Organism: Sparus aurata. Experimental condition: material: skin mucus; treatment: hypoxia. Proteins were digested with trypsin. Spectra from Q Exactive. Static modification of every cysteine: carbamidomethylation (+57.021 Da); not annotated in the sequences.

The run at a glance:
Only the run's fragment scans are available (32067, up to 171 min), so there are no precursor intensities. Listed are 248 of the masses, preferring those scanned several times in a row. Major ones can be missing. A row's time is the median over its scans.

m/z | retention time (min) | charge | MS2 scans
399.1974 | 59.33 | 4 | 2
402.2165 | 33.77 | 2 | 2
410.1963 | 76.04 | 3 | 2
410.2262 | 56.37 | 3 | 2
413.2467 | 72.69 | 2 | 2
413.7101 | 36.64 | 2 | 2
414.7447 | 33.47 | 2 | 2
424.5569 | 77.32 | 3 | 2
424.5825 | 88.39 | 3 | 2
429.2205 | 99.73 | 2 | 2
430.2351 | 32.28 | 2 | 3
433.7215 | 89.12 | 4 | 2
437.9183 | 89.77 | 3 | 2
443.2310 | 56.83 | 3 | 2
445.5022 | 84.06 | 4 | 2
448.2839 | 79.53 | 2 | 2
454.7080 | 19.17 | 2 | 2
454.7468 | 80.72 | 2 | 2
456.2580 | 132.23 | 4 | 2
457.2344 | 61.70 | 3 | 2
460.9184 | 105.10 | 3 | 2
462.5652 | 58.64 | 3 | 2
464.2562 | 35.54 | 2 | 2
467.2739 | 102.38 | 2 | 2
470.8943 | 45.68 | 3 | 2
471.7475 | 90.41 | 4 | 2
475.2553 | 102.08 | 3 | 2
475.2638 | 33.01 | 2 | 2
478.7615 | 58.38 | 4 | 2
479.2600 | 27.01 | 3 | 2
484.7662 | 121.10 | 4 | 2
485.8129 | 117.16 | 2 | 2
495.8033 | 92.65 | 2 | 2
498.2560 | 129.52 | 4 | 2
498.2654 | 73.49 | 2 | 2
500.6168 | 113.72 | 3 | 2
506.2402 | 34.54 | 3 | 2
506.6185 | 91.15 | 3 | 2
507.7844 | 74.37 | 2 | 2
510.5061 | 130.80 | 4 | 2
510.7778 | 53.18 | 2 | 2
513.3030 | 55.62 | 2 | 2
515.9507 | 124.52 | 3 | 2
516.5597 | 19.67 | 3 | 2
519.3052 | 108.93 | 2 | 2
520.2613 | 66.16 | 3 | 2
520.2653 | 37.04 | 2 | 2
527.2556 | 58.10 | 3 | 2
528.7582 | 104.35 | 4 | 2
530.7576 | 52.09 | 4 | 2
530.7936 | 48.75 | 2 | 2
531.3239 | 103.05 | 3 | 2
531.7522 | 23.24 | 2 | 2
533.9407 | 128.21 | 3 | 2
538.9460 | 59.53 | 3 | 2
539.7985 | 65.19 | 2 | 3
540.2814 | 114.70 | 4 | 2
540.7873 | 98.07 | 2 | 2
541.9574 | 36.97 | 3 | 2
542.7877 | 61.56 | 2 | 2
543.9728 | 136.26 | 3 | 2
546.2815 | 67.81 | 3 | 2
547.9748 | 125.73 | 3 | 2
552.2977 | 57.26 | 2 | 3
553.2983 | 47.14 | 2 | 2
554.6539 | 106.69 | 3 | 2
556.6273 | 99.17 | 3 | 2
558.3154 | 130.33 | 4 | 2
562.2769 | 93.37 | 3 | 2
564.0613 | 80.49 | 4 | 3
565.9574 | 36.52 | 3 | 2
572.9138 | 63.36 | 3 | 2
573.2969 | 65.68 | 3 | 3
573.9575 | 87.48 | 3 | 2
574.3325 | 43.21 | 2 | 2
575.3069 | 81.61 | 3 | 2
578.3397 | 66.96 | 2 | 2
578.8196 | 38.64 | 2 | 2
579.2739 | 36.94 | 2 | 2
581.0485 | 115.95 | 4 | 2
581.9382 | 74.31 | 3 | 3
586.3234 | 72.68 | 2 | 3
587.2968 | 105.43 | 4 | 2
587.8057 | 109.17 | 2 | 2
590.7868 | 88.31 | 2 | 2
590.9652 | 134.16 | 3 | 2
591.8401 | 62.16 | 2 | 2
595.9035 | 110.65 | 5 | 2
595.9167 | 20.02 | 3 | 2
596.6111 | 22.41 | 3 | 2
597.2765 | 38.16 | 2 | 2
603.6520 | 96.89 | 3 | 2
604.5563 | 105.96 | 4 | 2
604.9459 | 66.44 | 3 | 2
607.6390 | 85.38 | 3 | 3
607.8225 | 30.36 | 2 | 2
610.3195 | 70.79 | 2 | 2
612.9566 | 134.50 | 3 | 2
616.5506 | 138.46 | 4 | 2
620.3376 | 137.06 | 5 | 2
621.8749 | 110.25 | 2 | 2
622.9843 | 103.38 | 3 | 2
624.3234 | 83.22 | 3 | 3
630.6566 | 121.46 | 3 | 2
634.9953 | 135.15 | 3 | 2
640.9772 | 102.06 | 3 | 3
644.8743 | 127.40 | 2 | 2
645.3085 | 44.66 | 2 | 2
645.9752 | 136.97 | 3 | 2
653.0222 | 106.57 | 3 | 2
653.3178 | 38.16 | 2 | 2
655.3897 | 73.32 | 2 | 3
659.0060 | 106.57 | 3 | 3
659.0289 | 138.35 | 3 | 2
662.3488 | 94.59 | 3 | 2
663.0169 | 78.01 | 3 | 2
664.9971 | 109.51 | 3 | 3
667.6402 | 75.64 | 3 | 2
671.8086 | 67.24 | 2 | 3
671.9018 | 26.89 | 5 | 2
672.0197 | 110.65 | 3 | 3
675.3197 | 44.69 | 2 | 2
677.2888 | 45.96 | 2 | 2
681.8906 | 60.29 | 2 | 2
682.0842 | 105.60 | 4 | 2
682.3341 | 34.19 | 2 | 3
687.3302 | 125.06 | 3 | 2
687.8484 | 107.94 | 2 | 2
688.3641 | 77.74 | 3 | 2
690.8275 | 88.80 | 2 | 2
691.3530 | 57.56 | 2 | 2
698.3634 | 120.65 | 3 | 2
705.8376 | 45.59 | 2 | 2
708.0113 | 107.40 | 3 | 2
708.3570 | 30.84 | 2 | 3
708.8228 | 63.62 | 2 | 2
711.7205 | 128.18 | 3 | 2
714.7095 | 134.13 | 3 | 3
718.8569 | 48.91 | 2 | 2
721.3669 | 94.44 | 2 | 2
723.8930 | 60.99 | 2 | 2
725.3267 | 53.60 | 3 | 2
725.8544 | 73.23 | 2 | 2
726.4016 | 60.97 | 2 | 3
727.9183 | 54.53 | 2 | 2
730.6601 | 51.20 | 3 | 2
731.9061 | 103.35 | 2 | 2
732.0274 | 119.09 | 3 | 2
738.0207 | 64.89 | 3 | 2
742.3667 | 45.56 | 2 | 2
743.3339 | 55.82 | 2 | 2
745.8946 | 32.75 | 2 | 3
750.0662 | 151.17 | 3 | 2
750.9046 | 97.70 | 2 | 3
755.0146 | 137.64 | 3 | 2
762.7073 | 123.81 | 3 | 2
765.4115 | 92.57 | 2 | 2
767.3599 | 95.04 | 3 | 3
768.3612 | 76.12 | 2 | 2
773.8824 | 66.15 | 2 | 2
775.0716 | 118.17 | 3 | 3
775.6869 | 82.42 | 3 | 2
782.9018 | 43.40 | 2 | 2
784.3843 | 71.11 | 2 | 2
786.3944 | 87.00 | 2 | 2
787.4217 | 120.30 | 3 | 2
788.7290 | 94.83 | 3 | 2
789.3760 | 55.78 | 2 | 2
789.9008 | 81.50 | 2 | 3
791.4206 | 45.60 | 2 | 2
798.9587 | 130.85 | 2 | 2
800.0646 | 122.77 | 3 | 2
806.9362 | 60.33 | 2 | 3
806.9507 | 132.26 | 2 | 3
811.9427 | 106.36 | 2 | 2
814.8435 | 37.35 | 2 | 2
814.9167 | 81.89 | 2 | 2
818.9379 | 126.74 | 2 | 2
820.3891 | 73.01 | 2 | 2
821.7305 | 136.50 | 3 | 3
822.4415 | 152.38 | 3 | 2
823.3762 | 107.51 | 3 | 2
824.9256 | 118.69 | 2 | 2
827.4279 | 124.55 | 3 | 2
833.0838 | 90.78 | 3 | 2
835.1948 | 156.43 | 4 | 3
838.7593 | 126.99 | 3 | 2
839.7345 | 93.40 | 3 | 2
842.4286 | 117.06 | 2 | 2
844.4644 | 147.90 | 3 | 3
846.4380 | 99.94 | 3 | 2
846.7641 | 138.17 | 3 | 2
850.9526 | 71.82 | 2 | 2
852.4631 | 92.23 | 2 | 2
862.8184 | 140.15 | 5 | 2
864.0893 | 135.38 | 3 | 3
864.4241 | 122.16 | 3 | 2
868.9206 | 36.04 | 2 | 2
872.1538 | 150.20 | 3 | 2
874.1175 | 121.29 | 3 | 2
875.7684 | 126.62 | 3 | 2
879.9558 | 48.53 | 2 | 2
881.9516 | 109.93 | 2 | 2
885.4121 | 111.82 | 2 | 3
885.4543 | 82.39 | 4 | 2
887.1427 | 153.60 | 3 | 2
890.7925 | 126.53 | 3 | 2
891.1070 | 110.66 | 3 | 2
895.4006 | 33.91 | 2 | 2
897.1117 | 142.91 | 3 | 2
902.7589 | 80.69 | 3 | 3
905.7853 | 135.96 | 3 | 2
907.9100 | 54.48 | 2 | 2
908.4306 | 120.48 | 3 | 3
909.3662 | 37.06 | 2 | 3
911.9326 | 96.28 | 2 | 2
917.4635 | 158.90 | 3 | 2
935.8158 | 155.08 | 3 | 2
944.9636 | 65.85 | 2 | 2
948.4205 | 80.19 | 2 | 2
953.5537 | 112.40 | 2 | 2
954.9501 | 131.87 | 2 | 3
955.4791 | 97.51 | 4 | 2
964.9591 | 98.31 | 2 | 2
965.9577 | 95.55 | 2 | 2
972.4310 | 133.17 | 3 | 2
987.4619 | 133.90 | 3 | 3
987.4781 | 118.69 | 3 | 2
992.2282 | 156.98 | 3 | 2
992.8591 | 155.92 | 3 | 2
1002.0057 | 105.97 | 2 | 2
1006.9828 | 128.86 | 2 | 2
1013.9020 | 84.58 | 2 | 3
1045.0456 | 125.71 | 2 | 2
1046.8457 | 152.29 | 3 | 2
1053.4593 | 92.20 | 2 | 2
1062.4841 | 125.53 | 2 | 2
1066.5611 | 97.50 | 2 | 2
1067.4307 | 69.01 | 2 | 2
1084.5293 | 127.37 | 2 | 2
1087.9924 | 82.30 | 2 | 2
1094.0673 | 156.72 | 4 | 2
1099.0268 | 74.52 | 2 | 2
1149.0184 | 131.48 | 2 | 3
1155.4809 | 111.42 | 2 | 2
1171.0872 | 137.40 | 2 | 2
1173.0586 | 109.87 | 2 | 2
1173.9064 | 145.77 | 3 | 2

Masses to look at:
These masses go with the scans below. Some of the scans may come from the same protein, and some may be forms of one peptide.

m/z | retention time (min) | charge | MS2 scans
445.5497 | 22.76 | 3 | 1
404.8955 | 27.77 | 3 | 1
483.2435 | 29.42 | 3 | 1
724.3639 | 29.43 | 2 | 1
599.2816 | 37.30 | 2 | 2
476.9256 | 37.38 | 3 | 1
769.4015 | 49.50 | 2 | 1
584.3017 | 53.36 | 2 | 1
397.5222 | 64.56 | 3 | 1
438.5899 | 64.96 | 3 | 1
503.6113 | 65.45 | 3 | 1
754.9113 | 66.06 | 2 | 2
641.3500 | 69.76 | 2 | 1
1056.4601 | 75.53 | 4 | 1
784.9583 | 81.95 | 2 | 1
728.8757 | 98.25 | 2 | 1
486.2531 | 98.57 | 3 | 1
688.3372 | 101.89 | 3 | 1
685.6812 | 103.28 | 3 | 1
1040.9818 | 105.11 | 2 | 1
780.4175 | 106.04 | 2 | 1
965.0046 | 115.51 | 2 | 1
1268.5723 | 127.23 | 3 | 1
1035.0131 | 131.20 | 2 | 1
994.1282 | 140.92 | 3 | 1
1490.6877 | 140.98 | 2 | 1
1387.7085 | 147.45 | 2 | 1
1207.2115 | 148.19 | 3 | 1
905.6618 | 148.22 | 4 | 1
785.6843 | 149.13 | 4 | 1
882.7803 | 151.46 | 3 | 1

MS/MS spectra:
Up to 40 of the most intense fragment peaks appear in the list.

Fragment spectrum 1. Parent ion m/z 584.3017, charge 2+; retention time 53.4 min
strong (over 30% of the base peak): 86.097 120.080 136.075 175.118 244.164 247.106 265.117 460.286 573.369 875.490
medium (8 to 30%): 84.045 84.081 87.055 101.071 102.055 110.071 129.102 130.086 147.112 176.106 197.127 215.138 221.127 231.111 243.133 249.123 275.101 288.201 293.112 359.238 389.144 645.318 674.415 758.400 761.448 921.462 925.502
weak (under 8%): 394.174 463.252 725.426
What it could be:
1. EYNSTITALR, probability 0.99
Labelled peaks:
m/z 175.118: y1
m/z 288.201: y2
m/z 359.238: y3
m/z 460.286: y4
m/z 573.369: y5
m/z 674.415: y6
m/z 761.448: y7
m/z 875.490: y8
m/z 293.112: b2
m/z 275.101: b2-H2O
m/z 389.144: b3-H2O
m/z 102.055: a1
m/z 265.117: a2
m/z 197.127: int. TI-H2O
m/z 215.138: int. TI
m/z 84.045: Imm-E-H2O
m/z 86.097: Imm-L/I
m/z 87.055: Imm-N
m/z 136.075: Imm-Y

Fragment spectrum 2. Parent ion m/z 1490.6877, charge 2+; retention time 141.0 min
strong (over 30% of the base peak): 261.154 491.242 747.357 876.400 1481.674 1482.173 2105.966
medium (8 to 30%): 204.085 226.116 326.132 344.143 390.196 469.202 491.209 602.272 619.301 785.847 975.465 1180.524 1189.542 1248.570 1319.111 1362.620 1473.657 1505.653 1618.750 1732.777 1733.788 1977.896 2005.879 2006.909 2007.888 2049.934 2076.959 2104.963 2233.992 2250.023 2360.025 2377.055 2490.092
What it could be:
1. EVDFIGAAEACRGEINSWVEQQTENK, probability 0.99
Labelled peaks:
m/z 261.154: y2
m/z 390.196: y3
m/z 491.242: y4
m/z 619.301: y5
m/z 747.357: y6
m/z 876.400: y7
m/z 975.465: y8
m/z 1248.570: y10
m/z 1362.620: y11
m/z 1977.896: y16
m/z 2377.055: y21
m/z 1319.111: y23(2+)
m/z 344.143: b3
m/z 491.209: b4
m/z 1505.653: b14
m/z 1618.750: b15
m/z 1732.777: b16
m/z 2005.879: b18
m/z 2104.963: b19
m/z 2233.992: b20
m/z 2490.092: b22
m/z 602.272: y5-NH3
m/z 2360.025: y21-NH3
m/z 1180.524: y21-NH3(2+)
m/z 326.132: b3-H2O
m/z 2076.959: a19
m/z 1481.674: precursor-H2O(2+)
m/z 1482.173: precursor-NH3(2+)
m/z 1733.788: b16 13C
m/z 2105.966: b19 13C

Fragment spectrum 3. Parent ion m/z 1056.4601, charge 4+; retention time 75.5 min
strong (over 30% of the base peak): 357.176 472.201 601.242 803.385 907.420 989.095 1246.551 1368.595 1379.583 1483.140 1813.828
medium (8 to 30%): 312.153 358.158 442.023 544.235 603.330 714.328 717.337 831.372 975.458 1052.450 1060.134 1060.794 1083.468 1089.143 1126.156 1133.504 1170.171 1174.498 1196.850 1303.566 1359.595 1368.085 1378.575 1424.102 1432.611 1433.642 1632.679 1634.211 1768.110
What it could be:
1. DELNELDQSN[Deamidated]VTEENPEGEEHPPADSENKENEVEEVK, probability 0.45
2. DELNELDQSNVTEENPEGEEHPPADSENKENEVEEVK at M+1, probability 0.25
3. DELNELDQ[Deamidated]SNVTEENPEGEEHPPADSENKENEVEEVK, probability 0.15
Labelled peaks, taking the likeliest candidate:
m/z 603.330: y5
m/z 975.458: y8
m/z 717.337: y12(2+)
m/z 1813.828: y16
m/z 907.420: y16(2+)
m/z 1133.504: y20(2+)
m/z 1246.551: y22(2+)
m/z 831.372: y22(3+)
m/z 1303.566: y23(2+)
m/z 1368.085: y24(2+)
m/z 1432.611: y25(2+)
m/z 1483.140: y26(2+)
m/z 989.095: y26(3+)
m/z 358.158: b3
m/z 472.201: b4
m/z 601.242: b5
m/z 714.328: b6
m/z 1359.595: b12
m/z 1083.468: b29(3+)
m/z 1424.102: y25-NH3(2+)
m/z 357.176: int. ELN
m/z 1368.595: y24(2+) 13C

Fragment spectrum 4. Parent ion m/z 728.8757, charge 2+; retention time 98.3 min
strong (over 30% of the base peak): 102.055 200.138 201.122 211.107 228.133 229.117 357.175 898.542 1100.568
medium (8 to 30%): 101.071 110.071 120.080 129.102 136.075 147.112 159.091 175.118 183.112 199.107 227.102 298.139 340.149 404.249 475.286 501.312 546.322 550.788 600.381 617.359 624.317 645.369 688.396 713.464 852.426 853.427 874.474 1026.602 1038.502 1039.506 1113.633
What it could be:
1. NLEPEWAAAASAVK, probability 0.99
Labelled peaks:
m/z 147.112: y1
m/z 404.249: y4
m/z 475.286: y5
m/z 546.322: y6
m/z 617.359: y7
m/z 688.396: y8
m/z 874.474: y9
m/z 1100.568: y11
m/z 550.788: y11(2+)
m/z 228.133: b2
m/z 357.175: b3
m/z 129.102: y1-H2O
m/z 211.107: b2-NH3
m/z 340.149: b3-NH3
m/z 200.138: a2
m/z 199.107: int. EP-CO
m/z 227.102: int. EP
m/z 102.055: Imm-E
m/z 159.091: Imm-W
Another precursor seems to contribute: EVISQGQIVNLVR/2 at m/z 727.92, with y1 175.118, b2 229.117, y4 501.312, y5 600.381, y6 713.464, y8 898.542, y9 1026.602, y10 1113.633

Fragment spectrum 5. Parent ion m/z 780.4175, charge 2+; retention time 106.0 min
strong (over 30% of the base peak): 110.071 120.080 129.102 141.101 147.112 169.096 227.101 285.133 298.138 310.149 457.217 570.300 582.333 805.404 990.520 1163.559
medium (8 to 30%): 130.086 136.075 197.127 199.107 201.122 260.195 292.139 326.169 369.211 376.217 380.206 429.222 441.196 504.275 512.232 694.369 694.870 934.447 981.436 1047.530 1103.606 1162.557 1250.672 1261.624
What it could be:
1. TAHFLPEFLGATQK, probability 0.99
Labelled peaks:
m/z 147.112: y1
m/z 376.217: y3
m/z 504.275: y5
m/z 990.520: y9
m/z 1103.606: y10
m/z 1250.672: y11
m/z 694.369: y12(2+)
m/z 310.149: b3
m/z 457.217: b4
m/z 570.300: b5
m/z 129.102: y1-H2O
m/z 130.086: y1-NH3
m/z 292.139: b3-H2O
m/z 429.222: a4
m/z 199.107: int. PE-CO
m/z 227.101: int. PE
m/z 285.133: int. HF
m/z 110.071: Imm-H
m/z 120.080: Imm-F
m/z 694.870: y12(2+) 13C
Another precursor seems to contribute: APEVDIEGPEFDIK/2 at m/z 779.89, with b2 169.096, y2 260.195, b3 298.138, b5 512.232, y7 805.404, y8 934.447, y9 1047.530, y10 1162.557, y11 1261.624

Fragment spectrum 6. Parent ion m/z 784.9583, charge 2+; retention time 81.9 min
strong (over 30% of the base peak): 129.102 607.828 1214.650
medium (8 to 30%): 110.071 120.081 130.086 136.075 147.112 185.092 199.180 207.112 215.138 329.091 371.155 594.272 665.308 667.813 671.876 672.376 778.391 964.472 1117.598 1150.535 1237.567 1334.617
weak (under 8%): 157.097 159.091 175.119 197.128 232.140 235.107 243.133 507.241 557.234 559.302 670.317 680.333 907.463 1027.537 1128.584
What it could be:
1. LIKPPIQVYGVEGR, probability 0.99
Labelled peaks:
m/z 175.119: y1
m/z 232.140: y2
m/z 680.333: y6
m/z 907.463: y8
m/z 1117.598: y10
m/z 559.302: y10(2+)
m/z 1214.650: y11
m/z 607.828: y11(2+)
m/z 671.876: y12(2+)
m/z 199.180: a2
m/z 136.075: Imm-Y
m/z 672.376: y12(2+) 13C

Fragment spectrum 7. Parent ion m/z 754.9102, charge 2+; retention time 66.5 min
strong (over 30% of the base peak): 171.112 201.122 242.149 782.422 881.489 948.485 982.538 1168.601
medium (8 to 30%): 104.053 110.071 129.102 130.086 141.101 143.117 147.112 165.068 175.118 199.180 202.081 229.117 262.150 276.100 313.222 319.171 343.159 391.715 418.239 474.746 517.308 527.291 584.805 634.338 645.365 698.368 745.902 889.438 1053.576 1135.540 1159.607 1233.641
What it could be:
1. LGAVDATVHQVVSGR, probability 0.99
Labelled peaks:
m/z 175.118: y1
m/z 319.171: y3
m/z 418.239: y4
m/z 517.308: y5
m/z 645.365: y6
m/z 782.422: y7
m/z 391.715: y7(2+)
m/z 881.489: y8
m/z 982.538: y9
m/z 1053.576: y10
m/z 1168.601: y11
m/z 584.805: y11(2+)
m/z 634.338: y12(2+)
m/z 698.368: y14(2+)
m/z 171.112: b2
m/z 242.149: b3
m/z 143.117: a2
m/z 745.902: precursor-H2O(2+)
m/z 201.122: int. TV
m/z 343.159: int. GAVD
m/z 110.071: Imm-H

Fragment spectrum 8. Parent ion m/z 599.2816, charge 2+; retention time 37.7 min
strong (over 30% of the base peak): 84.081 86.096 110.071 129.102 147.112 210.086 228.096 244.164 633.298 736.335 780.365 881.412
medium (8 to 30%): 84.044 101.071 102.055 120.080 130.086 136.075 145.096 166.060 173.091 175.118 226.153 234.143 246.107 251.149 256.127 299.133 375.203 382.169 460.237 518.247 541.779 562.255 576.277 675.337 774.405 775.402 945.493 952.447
What it could be:
1. GSTATFGGGSMPK, probability 0.99
Labelled peaks:
m/z 147.112: y1
m/z 244.164: y2
m/z 375.203: y3
m/z 576.277: y6
m/z 633.298: y7
m/z 780.365: y8
m/z 881.412: y9
m/z 952.447: y10
m/z 246.107: b3
m/z 129.102: y1-H2O
m/z 130.086: y1-NH3
m/z 226.153: y2-H2O
m/z 382.169: y8-NH3(2+)
m/z 518.247: y11-H2O(2+)
m/z 562.255: y12-NH3(2+)
m/z 228.096: b3-H2O
m/z 299.133: b4-H2O
m/z 145.096: int. TA-CO
m/z 173.091: int. TA
m/z 84.081: Imm-K-NH3
m/z 120.080: Imm-F

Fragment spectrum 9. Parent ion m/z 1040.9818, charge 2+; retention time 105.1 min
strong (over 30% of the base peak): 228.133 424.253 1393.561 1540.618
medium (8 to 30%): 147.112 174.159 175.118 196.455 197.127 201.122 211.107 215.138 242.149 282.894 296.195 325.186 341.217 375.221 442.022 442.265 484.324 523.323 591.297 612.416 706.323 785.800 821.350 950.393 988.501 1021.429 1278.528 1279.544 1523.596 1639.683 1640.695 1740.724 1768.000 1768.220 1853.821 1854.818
What it could be:
1. VQLTVFDEQAEDDSEDLK, probability 0.99
Labelled peaks:
m/z 147.112: y1
m/z 375.221: y3
m/z 591.297: y5
m/z 706.323: y6
m/z 821.350: y7
m/z 950.393: y8
m/z 1021.429: y9
m/z 1278.528: y11
m/z 1393.561: y12
m/z 1540.618: y13
m/z 1639.683: y14
m/z 1740.724: y15
m/z 1853.821: y16
m/z 228.133: b2
m/z 341.217: b3
m/z 442.265: b4
m/z 1523.596: y13-NH3
m/z 211.107: b2-NH3
m/z 424.253: b4-H2O
m/z 523.323: b5-H2O
m/z 197.127: int. LT-H2O
m/z 201.122: int. TV
m/z 215.138: int. LT
m/z 242.149: int. QL
m/z 1640.695: y14 13C
m/z 1854.818: y16 13C

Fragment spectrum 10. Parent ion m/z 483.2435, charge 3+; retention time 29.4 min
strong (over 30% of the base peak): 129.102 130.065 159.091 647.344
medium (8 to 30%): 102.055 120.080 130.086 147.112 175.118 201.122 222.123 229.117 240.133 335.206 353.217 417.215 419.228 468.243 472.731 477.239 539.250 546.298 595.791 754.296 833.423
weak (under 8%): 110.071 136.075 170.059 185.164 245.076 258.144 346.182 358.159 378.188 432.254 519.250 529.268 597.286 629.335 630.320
What it could be:
1. EKLDEWTNREK, probability 0.99
Labelled peaks:
m/z 147.112: y1
m/z 432.254: y3
m/z 546.298: y4
m/z 647.344: y5
m/z 833.423: y6
m/z 417.215: y6(2+)
m/z 539.250: y8(2+)
m/z 595.791: y9(2+)
m/z 258.144: b2
m/z 129.102: y1-H2O
m/z 130.086: y1-NH3
m/z 529.268: y4-NH3
m/z 629.335: y5-H2O
m/z 630.320: y5-NH3
m/z 472.731: y7-H2O(2+)
m/z 240.133: b2-H2O
m/z 353.217: b3-H2O
m/z 468.243: b4-H2O
m/z 597.286: b5-H2O
m/z 102.055: a1
m/z 477.239: precursor-H2O(3+)
m/z 201.122: int. LD-CO
m/z 229.117: int. LD
m/z 245.076: int. DE
m/z 358.159: int. LDE
m/z 159.091: Imm-W

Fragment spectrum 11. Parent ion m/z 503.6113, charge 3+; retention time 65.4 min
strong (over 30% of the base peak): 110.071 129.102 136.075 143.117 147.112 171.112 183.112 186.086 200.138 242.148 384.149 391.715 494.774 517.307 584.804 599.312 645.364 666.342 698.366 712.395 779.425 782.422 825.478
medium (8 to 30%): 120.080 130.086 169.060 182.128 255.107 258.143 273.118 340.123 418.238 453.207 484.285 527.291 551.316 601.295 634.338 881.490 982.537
The same neutral mass as scan 7, in a different charge state. Recurring here: that scan's y6, y7, y7(2+), y8, y9, y11(2+), y12(2+) and y14(2+).
What it could be:
1. LGAVDATVHQVVSGR, probability 0.99
Labelled peaks:
m/z 418.238: y4
m/z 517.307: y5
m/z 645.364: y6
m/z 782.422: y7
m/z 391.715: y7(2+)
m/z 881.490: y8
m/z 982.537: y9
m/z 527.291: y10(2+)
m/z 584.804: y11(2+)
m/z 634.338: y12(2+)
m/z 698.366: y14(2+)
m/z 171.112: b2
m/z 242.148: b3
m/z 143.117: a2
m/z 110.071: Imm-H

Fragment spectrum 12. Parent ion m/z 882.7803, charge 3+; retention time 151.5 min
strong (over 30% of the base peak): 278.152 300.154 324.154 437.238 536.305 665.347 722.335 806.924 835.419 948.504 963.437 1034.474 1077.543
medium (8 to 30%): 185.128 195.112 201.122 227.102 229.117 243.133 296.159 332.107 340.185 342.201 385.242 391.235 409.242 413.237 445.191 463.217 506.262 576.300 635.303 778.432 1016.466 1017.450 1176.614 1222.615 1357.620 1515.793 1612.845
What it could be:
1. ALDLYSDNAAPPELVEILSEDIMK, probability 0.99
Labelled peaks:
m/z 278.152: y2
m/z 391.235: y3
m/z 506.262: y4
m/z 635.303: y5
m/z 722.335: y6
m/z 835.419: y7
m/z 948.504: y8
m/z 1077.543: y9
m/z 1176.614: y10
m/z 1515.793: y13
m/z 1612.845: y14
m/z 806.924: y14(2+)
m/z 185.128: b2
m/z 300.154: b3
m/z 413.237: b4
m/z 576.300: b5
m/z 963.437: b9
m/z 1034.474: b10
m/z 1357.620: b13
m/z 1016.466: b10-H2O
m/z 1017.450: b10-NH3
m/z 385.242: a4
m/z 195.112: int. PP
m/z 201.122: int. LS
m/z 227.102: int. PE
m/z 229.117: int. LD
m/z 243.133: int. EL
m/z 324.154: int. PPE
m/z 332.107: int. SED
m/z 340.185: int. PEL
m/z 342.201: int. LDL
m/z 437.238: int. PPEL
m/z 445.191: int. LSED
m/z 536.305: int. PPELV
m/z 665.347: int. PPELVE

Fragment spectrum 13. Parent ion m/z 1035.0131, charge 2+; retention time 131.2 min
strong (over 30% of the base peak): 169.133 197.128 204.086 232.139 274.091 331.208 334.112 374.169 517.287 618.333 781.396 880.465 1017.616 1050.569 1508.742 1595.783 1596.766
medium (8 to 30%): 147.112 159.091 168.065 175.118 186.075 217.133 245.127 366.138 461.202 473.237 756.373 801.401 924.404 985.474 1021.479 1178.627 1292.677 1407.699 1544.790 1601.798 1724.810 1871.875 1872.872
What it could be: no confident match

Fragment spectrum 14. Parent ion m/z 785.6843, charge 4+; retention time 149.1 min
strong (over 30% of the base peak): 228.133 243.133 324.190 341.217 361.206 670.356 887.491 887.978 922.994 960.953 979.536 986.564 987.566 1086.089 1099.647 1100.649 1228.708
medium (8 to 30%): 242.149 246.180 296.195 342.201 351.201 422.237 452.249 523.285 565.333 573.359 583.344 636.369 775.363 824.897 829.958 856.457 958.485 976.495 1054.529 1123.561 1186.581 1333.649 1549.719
What it could be:
1. VSPMTINLINVLADNGRLPLTGDVITAFGK, probability 0.90
Labelled peaks:
m/z 351.201: y3
m/z 422.237: y4
m/z 523.285: y5
m/z 636.369: y6
m/z 829.958: y16(2+)
m/z 922.994: y18(2+)
m/z 979.536: y19(2+)
m/z 1086.089: y21(2+)
m/z 856.457: b8
m/z 341.217: int. INL
m/z 670.356: int. PMTINL
Another precursor seems to contribute: EILDKYDVFVGSQVTDFGEALLRHDEF/4 at m/z 786.39, with b2 243.133, b8 976.495, b9 1123.561, y10 1186.581, y11 1333.649, y13 1549.719

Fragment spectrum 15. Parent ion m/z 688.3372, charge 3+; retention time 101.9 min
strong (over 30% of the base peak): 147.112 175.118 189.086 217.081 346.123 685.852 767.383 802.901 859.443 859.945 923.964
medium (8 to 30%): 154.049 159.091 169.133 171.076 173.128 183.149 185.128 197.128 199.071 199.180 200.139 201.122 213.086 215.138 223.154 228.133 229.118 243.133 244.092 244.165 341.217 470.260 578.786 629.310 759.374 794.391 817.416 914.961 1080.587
What it could be:
1. SEELAYITHSLEEETRR, probability 0.99
Labelled peaks:
m/z 175.118: y1
m/z 578.786: y9(2+)
m/z 629.310: y10(2+)
m/z 685.852: y11(2+)
m/z 767.383: y12(2+)
m/z 802.901: y13(2+)
m/z 859.443: y14(2+)
m/z 923.964: y15(2+)
m/z 217.081: b2
m/z 346.123: b3
m/z 794.391: y13-NH3(2+)
m/z 914.961: y15-H2O(2+)
m/z 199.071: b2-H2O
m/z 189.086: a2
m/z 173.128: int. SL-CO
m/z 185.128: int. LA
m/z 197.128: int. IT-H2O
m/z 201.122: int. SL
m/z 215.138: int. IT
m/z 243.133: int. EL
m/z 859.945: y14(2+) 13C

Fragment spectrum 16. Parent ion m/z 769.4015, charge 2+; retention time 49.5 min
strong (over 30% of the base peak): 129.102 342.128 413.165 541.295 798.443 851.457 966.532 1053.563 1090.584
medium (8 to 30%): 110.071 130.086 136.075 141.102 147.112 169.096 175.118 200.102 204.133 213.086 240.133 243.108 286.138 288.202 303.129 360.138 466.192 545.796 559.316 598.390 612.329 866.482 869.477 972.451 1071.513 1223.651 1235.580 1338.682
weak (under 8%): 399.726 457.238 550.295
What it could be:
1. AQDGLSPAPAAPTVSR, probability 0.99
Labelled peaks:
m/z 175.118: y1
m/z 559.316: y5
m/z 798.443: y8
m/z 399.726: y8(2+)
m/z 869.477: y9
m/z 966.532: y10
m/z 1053.563: y11
m/z 1338.682: y14
m/z 200.102: b2
m/z 240.133: int. APA
m/z 286.138: int. DGL

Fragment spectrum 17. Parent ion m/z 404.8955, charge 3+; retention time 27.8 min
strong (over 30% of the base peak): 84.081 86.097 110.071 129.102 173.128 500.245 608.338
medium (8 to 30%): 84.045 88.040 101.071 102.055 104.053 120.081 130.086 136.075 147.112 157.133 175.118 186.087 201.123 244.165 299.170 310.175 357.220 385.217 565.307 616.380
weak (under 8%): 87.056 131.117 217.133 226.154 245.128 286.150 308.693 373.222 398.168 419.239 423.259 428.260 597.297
What it could be:
1. REVDPPFKPK, probability 0.99
Labelled peaks:
m/z 147.112: y1
m/z 244.165: y2
m/z 616.380: y5
m/z 308.693: y5(2+)
m/z 357.220: y6(2+)
m/z 286.150: b2
m/z 385.217: b3
m/z 500.245: b4
m/z 597.297: b5
m/z 129.102: y1-H2O
m/z 130.086: y1-NH3
m/z 226.154: y2-H2O
m/z 373.222: int. PFK
m/z 84.045: Imm-E-H2O
m/z 84.081: Imm-K-NH3
m/z 88.040: Imm-D
m/z 102.055: Imm-E
m/z 120.081: Imm-F

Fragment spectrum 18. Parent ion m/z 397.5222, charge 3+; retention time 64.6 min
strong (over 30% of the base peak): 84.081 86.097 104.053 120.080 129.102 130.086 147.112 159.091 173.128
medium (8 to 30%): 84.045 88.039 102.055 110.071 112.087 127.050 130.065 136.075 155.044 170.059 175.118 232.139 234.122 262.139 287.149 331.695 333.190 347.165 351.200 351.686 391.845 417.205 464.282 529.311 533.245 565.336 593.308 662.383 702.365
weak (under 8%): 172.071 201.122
What it could be:
1. GNWMHRFDK, probability 0.99
Labelled peaks:
m/z 147.112: y1
m/z 262.139: y2
m/z 702.365: y5
m/z 351.686: y5(2+)
m/z 417.205: y6(2+)
m/z 172.071: b2
m/z 129.102: y1-H2O
m/z 130.086: y1-NH3
m/z 155.044: b2-NH3
m/z 391.845: precursor-NH3(3+)
m/z 84.081: Imm-K-NH3
m/z 88.039: Imm-D
m/z 104.053: Imm-M
m/z 110.071: Imm-H
m/z 112.087: Imm-R-NH3
m/z 120.080: Imm-F
m/z 159.091: Imm-W

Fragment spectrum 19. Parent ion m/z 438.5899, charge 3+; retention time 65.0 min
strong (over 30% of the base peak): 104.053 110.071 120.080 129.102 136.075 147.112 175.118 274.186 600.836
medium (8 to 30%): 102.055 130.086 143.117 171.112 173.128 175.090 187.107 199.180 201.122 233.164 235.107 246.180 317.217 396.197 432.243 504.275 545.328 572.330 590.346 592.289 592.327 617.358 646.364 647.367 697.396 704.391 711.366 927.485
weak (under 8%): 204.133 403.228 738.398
What it could be:
1. LGLREQLTEVR, probability 0.99
Labelled peaks:
m/z 175.118: y1
m/z 274.186: y2
m/z 403.228: y3
m/z 504.275: y4
m/z 617.358: y5
m/z 572.330: y9(2+)
m/z 600.836: y10(2+)
m/z 171.112: b2
m/z 697.396: b6
m/z 592.327: y10-NH3(2+)
m/z 143.117: a2
m/z 102.055: Imm-E

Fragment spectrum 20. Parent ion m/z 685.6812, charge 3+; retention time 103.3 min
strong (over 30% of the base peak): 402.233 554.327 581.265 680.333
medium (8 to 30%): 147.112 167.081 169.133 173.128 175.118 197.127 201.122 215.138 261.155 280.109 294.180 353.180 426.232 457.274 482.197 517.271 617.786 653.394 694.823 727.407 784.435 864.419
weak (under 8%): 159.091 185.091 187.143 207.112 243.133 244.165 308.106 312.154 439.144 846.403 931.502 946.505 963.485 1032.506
What it could be: no reliable match

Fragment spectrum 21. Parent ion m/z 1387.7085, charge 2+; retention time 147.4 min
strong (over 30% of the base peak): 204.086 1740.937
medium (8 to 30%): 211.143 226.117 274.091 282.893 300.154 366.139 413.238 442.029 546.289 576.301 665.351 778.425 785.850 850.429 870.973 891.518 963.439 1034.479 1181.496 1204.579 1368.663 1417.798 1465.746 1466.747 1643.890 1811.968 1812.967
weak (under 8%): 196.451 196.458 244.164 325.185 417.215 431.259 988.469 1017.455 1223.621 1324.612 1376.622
Compared with scan 12, the neutral mass is about 128.08 Da heavier. Shared peaks include that scan's b3, b4, b5, b9 and b10. Moved by the same mass, divided by the ion's charge: that scan's y6 to 850.429 (y7 here), y13 to 1643.890 (y14 here), y14 to 1740.937 (y15 here), y14(2+) to 870.973 (y15(2+) here).
What it could be:
1. ALDLYSDNAAPPELVEILSEDIMKK, probability 0.90
Labelled peaks:
m/z 850.429: y7
m/z 1417.798: y12
m/z 1643.890: y14
m/z 1740.937: y15
m/z 870.973: y15(2+)
m/z 1811.968: y16
m/z 300.154: b3
m/z 413.238: b4
m/z 576.301: b5
m/z 963.439: b9
m/z 1034.479: b10
m/z 1017.455: b10-NH3
m/z 665.351: int. PPELVE
m/z 1812.967: y16 13C

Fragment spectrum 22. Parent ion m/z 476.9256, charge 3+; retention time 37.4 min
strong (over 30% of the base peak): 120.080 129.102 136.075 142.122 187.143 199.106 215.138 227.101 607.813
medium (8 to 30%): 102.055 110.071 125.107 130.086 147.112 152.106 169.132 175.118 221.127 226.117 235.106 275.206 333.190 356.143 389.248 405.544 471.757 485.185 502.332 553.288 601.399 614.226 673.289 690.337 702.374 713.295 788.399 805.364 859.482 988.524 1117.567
What it could be:
1. LTPEEEEVLNKK, probability 0.99
Labelled peaks:
m/z 147.112: y1
m/z 275.206: y2
m/z 389.248: y3
m/z 502.332: y4
m/z 601.399: y5
m/z 859.482: y7
m/z 988.524: y8
m/z 1117.567: y9
m/z 607.813: y10(2+)
m/z 405.544: y10(3+)
m/z 215.138: b2
m/z 129.102: y1-H2O
m/z 130.086: y1-NH3
m/z 187.143: a2
m/z 356.143: int. PEE
m/z 485.185: int. PEEE
m/z 614.226: int. PEEEE
m/z 713.295: int. PEEEEV
m/z 102.055: Imm-E

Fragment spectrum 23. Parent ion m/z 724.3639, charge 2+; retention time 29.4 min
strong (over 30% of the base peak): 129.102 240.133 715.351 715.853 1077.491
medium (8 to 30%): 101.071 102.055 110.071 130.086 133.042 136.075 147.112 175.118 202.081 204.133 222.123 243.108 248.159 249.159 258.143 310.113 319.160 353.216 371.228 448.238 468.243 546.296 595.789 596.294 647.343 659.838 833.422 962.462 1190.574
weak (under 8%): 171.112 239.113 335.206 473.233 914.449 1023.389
The same neutral mass as scan 10, in a different charge state and at about the same time. Shared peaks include that scan's b2, y1, y4, y5, y6 and y9(2+).
What it could be:
1. EKLDEWTNREK, probability 0.99
Labelled peaks:
m/z 147.112: y1
m/z 546.296: y4
m/z 647.343: y5
m/z 833.422: y6
m/z 962.462: y7
m/z 1077.491: y8
m/z 1190.574: y9
m/z 595.789: y9(2+)
m/z 659.838: y10(2+)
m/z 258.143: b2
m/z 371.228: b3
m/z 129.102: y1-H2O
m/z 130.086: y1-NH3
m/z 240.133: b2-H2O
m/z 353.216: b3-H2O
m/z 468.243: b4-H2O
m/z 102.055: a1
m/z 715.351: precursor-H2O(2+)
m/z 596.294: y9(2+) 13C
m/z 715.853: precursor-H2O(2+) 13C

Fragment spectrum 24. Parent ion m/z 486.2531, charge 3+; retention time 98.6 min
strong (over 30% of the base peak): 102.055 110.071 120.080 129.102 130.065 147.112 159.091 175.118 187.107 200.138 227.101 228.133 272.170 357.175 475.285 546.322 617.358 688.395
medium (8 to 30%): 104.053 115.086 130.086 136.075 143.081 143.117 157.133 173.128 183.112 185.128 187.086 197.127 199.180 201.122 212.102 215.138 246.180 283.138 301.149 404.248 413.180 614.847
The same neutral mass as scan 4, at another charge and at about the same time. Recurring here: that scan's b2, b3, y1, y4, y5, y6, y7 and y8.
What it could be:
1. NLEPEWAAAASAVK, probability 0.99
Labelled peaks:
m/z 147.112: y1
m/z 246.180: y2
m/z 404.248: y4
m/z 475.285: y5
m/z 546.322: y6
m/z 617.358: y7
m/z 688.395: y8
m/z 228.133: b2
m/z 357.175: b3
m/z 129.102: y1-H2O
m/z 130.086: y1-NH3
m/z 200.138: a2
m/z 115.086: int. AA-CO
m/z 143.081: int. AA
m/z 227.101: int. EP
m/z 301.149: int. AAAS
m/z 413.180: int. PEW
m/z 102.055: Imm-E
m/z 159.091: Imm-W

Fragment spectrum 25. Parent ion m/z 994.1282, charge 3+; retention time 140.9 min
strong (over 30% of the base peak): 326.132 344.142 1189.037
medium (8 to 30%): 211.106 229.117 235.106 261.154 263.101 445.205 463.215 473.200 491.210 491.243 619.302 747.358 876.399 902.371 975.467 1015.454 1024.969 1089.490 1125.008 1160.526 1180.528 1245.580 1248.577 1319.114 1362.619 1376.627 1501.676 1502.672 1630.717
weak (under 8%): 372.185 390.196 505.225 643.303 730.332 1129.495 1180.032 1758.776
Same neutral mass as scan 2, at another charge and at about the same time. Shared peaks include scan 2's y4, y5, y6, y7, y8, y10, y11 and y23(2+).
What it could be:
1. EVDFIGAAEACRGEINSWVEQQTENK, probability 0.99
Labelled peaks:
m/z 261.154: y2
m/z 390.196: y3
m/z 491.243: y4
m/z 619.302: y5
m/z 747.358: y6
m/z 876.399: y7
m/z 975.467: y8
m/z 1248.577: y10
m/z 1362.619: y11
m/z 1024.969: y17(2+)
m/z 1089.490: y18(2+)
m/z 1125.008: y19(2+)
m/z 1160.526: y20(2+)
m/z 1189.037: y21(2+)
m/z 1319.114: y23(2+)
m/z 229.117: b2
m/z 344.142: b3
m/z 491.210: b4
m/z 1376.627: b13
m/z 372.185: y3-H2O
m/z 730.332: y6-NH3
m/z 1180.032: y21-H2O(2+)
m/z 1180.528: y21-NH3(2+)
m/z 211.106: b2-H2O
m/z 326.132: b3-H2O
m/z 473.200: b4-H2O
m/z 643.303: b6-H2O
m/z 463.215: a4
m/z 235.106: int. DF-CO
m/z 263.101: int. DF

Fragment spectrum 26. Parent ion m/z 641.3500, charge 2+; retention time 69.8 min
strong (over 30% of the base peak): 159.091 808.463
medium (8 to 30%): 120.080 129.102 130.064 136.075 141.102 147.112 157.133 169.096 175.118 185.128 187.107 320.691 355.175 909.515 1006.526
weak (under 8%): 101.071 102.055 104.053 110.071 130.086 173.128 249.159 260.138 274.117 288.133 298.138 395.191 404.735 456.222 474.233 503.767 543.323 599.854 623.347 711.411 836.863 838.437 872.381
What it could be:
1. VSWTPAPPATVR, probability 0.99
Labelled peaks:
m/z 175.118: y1
m/z 543.323: y5
m/z 320.691: y6(2+)
m/z 711.411: y7
m/z 808.463: y8
m/z 404.735: y8(2+)
m/z 909.515: y9
m/z 187.107: b2
m/z 474.233: b4
m/z 623.347: y6-NH3
m/z 169.096: b2-H2O
m/z 355.175: b3-H2O
m/z 456.222: b4-H2O
m/z 260.138: int. WT-CO
m/z 274.117: int. SW
m/z 288.133: int. WT
m/z 159.091: Imm-W

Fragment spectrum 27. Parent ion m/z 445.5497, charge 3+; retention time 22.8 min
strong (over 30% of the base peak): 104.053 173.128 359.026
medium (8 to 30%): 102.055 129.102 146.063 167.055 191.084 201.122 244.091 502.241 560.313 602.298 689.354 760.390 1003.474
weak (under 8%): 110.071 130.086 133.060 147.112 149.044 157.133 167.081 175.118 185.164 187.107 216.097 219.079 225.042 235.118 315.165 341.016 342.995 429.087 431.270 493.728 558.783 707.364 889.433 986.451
What it could be:
1. MSINEAEEQRK, probability 0.99
Labelled peaks:
m/z 147.112: y1
m/z 431.270: y3
m/z 560.313: y4
m/z 689.354: y5
m/z 760.390: y6
m/z 889.433: y7
m/z 1003.474: y8
m/z 502.241: y8(2+)
m/z 558.783: y9(2+)
m/z 602.298: y10(2+)
m/z 219.079: b2
m/z 129.102: y1-H2O
m/z 130.086: y1-NH3
m/z 986.451: y8-NH3
m/z 493.728: y8-NH3(2+)
m/z 191.084: a2
m/z 315.165: int. SIN
m/z 102.055: Imm-E
m/z 104.053: Imm-M

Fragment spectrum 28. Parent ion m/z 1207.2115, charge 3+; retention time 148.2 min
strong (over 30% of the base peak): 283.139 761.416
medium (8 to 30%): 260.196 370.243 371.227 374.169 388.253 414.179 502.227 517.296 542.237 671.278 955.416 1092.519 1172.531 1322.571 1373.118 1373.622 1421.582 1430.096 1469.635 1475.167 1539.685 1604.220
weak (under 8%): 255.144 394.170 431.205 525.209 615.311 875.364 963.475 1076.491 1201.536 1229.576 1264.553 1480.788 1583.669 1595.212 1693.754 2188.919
What it could be:
1. PGQMQEGFGCAITNRFDQLFDDESDPFEQLK, probability 0.99
Labelled peaks:
m/z 260.196: y2
m/z 388.253: y3
m/z 517.296: y4
m/z 761.416: y6
m/z 963.475: y8
m/z 1092.519: y9
m/z 1322.571: y11
m/z 1469.635: y12
m/z 1172.531: y19(2+)
m/z 1373.118: y23(2+)
m/z 1475.167: y25(2+)
m/z 1539.685: y26(2+)
m/z 283.139: b3
m/z 414.179: b4
m/z 542.237: b5
m/z 671.278: b6
m/z 875.364: b8
m/z 955.416: b17(2+)
m/z 1264.553: b22(2+)
m/z 1430.096: b25(2+)
m/z 370.243: y3-H2O
m/z 371.227: y3-NH3
m/z 1693.754: y14-NH3
m/z 1595.212: y27-NH3(2+)
m/z 525.209: b5-NH3
m/z 1421.582: b25-NH3(2+)
m/z 255.144: a3
m/z 1201.536: precursor-NH3(3+)
m/z 374.169: int. PFE
m/z 502.227: int. PFEQ
m/z 615.311: int. PFEQL
m/z 1373.622: y23(2+) 13C

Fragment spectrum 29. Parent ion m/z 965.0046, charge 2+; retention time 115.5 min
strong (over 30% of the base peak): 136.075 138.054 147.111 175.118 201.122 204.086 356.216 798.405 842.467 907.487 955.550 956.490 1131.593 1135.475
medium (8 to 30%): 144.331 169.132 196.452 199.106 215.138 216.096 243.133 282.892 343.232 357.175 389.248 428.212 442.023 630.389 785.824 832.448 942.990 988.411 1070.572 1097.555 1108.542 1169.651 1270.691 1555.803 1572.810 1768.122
What it could be:
1. DLQAVRDGLESQVETLR, probability 0.90
Labelled peaks:
m/z 175.118: y1
m/z 389.248: y3
m/z 832.448: y7
m/z 1131.593: y10
m/z 907.487: y16(2+)
m/z 357.175: b3
m/z 428.212: b4
m/z 798.405: b7
m/z 1097.555: b10
m/z 1555.803: y14-NH3
m/z 201.122: a2
m/z 956.490: precursor-NH3(2+)

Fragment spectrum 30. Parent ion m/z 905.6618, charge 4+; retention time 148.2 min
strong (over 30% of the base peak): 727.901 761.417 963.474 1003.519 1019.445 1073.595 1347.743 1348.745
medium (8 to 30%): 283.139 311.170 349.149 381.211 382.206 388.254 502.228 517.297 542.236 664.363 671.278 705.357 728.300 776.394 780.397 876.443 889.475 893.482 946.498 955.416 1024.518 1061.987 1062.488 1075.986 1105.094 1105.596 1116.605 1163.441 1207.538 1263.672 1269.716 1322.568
The same neutral mass as scan 28, at another charge and at about the same time. Recurring here: scan 28's b5, b6, b17(2+), y3, y4, y6, y8 and y11.
What it could be:
1. PGQMQEGFGCAITNRFDQLFDDESDPFEQLK, probability 0.99
Labelled peaks:
m/z 388.254: y3
m/z 517.297: y4
m/z 664.363: y5
m/z 761.417: y6
m/z 381.211: y6(2+)
m/z 876.443: y7
m/z 963.474: y8
m/z 1207.538: y10
m/z 1322.568: y11
m/z 283.139: b3
m/z 542.236: b5
m/z 671.278: b6
m/z 728.300: b7
m/z 955.416: b17(2+)
m/z 1019.445: b18(2+)
m/z 1075.986: b19(2+)
m/z 502.228: int. PFEQ

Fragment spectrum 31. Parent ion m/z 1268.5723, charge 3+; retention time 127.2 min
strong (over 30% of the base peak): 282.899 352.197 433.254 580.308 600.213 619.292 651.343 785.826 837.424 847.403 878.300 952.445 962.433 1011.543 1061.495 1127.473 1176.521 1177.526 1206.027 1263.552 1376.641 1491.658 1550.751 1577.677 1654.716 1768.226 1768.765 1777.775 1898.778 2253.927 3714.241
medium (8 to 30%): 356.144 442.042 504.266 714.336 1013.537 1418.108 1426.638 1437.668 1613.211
What it could be:
1. IHTVEAWDGKDGQLPEEEDYDLSDVDLDDDLEK, probability 0.99
Labelled peaks:
m/z 504.266: y4
m/z 619.292: y5
m/z 847.403: y7
m/z 962.433: y8
m/z 1061.495: y9
m/z 1176.521: y10
m/z 1263.552: y11
m/z 1376.641: y12
m/z 1491.658: y13
m/z 1654.716: y14
m/z 1898.778: y16
m/z 2253.927: y19
m/z 1127.473: y19(2+)
m/z 1426.638: y25(2+)
m/z 352.197: b3
m/z 580.308: b5
m/z 651.343: b6
m/z 837.424: b7
m/z 952.445: b8
m/z 1437.668: b13
m/z 1550.751: b14
m/z 1418.108: y25-NH3(2+)
m/z 1768.765: y31-NH3(2+)
m/z 433.254: b4-H2O
m/z 1206.027: b21-NH3(2+)
m/z 356.144: int. PEE
m/z 600.213: int. PEEED
m/z 1177.526: y10 13C

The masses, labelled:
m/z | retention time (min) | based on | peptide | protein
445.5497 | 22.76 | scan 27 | MSINEAEEQRK | Desmoplakin b (A0A671W820)
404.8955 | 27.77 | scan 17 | REVDPPFKPK | PRKCD
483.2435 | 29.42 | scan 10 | EKLDEWTNREK | SERPINB1
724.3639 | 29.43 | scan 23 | EKLDEWTNREK | SERPINB1
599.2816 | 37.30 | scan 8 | GSTATFGGGSMPK | PDIA6
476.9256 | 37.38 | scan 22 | LTPEEEEVLNKK | RPS8
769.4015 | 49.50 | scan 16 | AQDGLSPAPAAPTVSR | PRKCD
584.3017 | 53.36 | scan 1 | EYNSTITALR | Desmoplakin b (A0A671W820)
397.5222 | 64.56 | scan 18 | GNWMHRFDK | SERPINB1
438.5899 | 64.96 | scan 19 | LGLREQLTEVR | DIAPH1
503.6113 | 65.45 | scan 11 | LGAVDATVHQVVSGR | PDIA6
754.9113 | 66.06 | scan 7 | LGAVDATVHQVVSGR | PDIA6
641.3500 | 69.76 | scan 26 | VSWTPAPPATVR | Neural cell adhesion molecule L1-like protein (A0A671VY04)
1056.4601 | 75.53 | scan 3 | DELNELDQSN[Deamidated]VTEENPEGEEHPPADSENKENEVEEVK (modification uncertain) | SERBP1
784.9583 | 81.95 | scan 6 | LIKPPIQVYGVEGR | ATP5O
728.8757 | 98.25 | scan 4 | NLEPEWAAAASAVK | PDIA6
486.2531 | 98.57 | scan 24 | NLEPEWAAAASAVK | PDIA6
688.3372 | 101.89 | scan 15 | SEELAYITHSLEEETRR | Desmoplakin b (A0A671W820)
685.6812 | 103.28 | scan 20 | unknown | -
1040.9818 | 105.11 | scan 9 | VQLTVFDEQAEDDSEDLK | DIAPH1
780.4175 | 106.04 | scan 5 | TAHFLPEFLGATQK | SERPINB1
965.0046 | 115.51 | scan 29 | DLQAVRDGLESQVETLR | Desmoplakin b (A0A671W820)
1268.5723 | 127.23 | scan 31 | IHTVEAWDGKDGQLPEEEDYDLSDVDLDDDLEK | PDIA6
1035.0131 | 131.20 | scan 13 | unknown | -
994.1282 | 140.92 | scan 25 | EVDFIGAAEACRGEINSWVEQQTENK | SERPINB1
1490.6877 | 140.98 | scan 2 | EVDFIGAAEACRGEINSWVEQQTENK | SERPINB1
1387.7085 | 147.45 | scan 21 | ALDLYSDNAAPPELVEILSEDIMKK | PDIA6
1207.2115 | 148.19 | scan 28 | PGQMQEGFGCAITNRFDQLFDDESDPFEQLK | SERBP1
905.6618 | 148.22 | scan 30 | PGQMQEGFGCAITNRFDQLFDDESDPFEQLK | SERBP1
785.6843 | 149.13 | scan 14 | VSPMTINLINVLADNGRLPLTGDVITAFGK | ATP5O
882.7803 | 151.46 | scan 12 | ALDLYSDNAAPPELVEILSEDIMK | PDIA6

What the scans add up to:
- Scans 1, 15, 27 and 29: 4 peptides of Desmoplakin b (LOC115591463, A0A671W820). These scans cover residues 1100-1110, 1166-1182, 1251-1267 and 1293-1302 of its 2365 residues.
- Scans 2, 5, 10, 18, 23 and 25: 4 peptides of Leukocyte elastase inhibitor (SERPINB1, A0A671VW89). These scans cover residues 154-167, 175-200, 226-234 and 310-320 of its 437 residues.
- Scans 3, 28 and 30: 2 peptides of SERPINE1 mRNA binding protein 1a (SERBP1, A0A671W122). These scans cover residues 2-32 and 216-252 of its 406 residues.
- Scans 4, 7, 8, 11, 12, 21, 24 and 31: 6 peptides of Protein disulfide-isomerase A6 (PDIA6, A0A671WDS1). These scans cover residues 200-213, 222-236, 270-294 and 398-443 of its 446 residues.
- Scans 6 and 14: 2 peptides of ATP synthase peripheral stalk subunit OSCP, mitochondrial (ATP5O, A0A0F6MX75). These scans cover residues 24-37 and 98-127 of its 209 residues.
- Scans 9 and 19: 2 peptides of Diaphanous related formin 1 (DIAPH1, A0A671UCZ0). These scans cover residues 297-307 and 316-333 of its 1177 residues.
- Scans 16 and 17: 2 peptides of Protein kinase C (PRKCD, A0A671V8W0). These scans cover residues 339-354 and 627-636 of its 689 residues.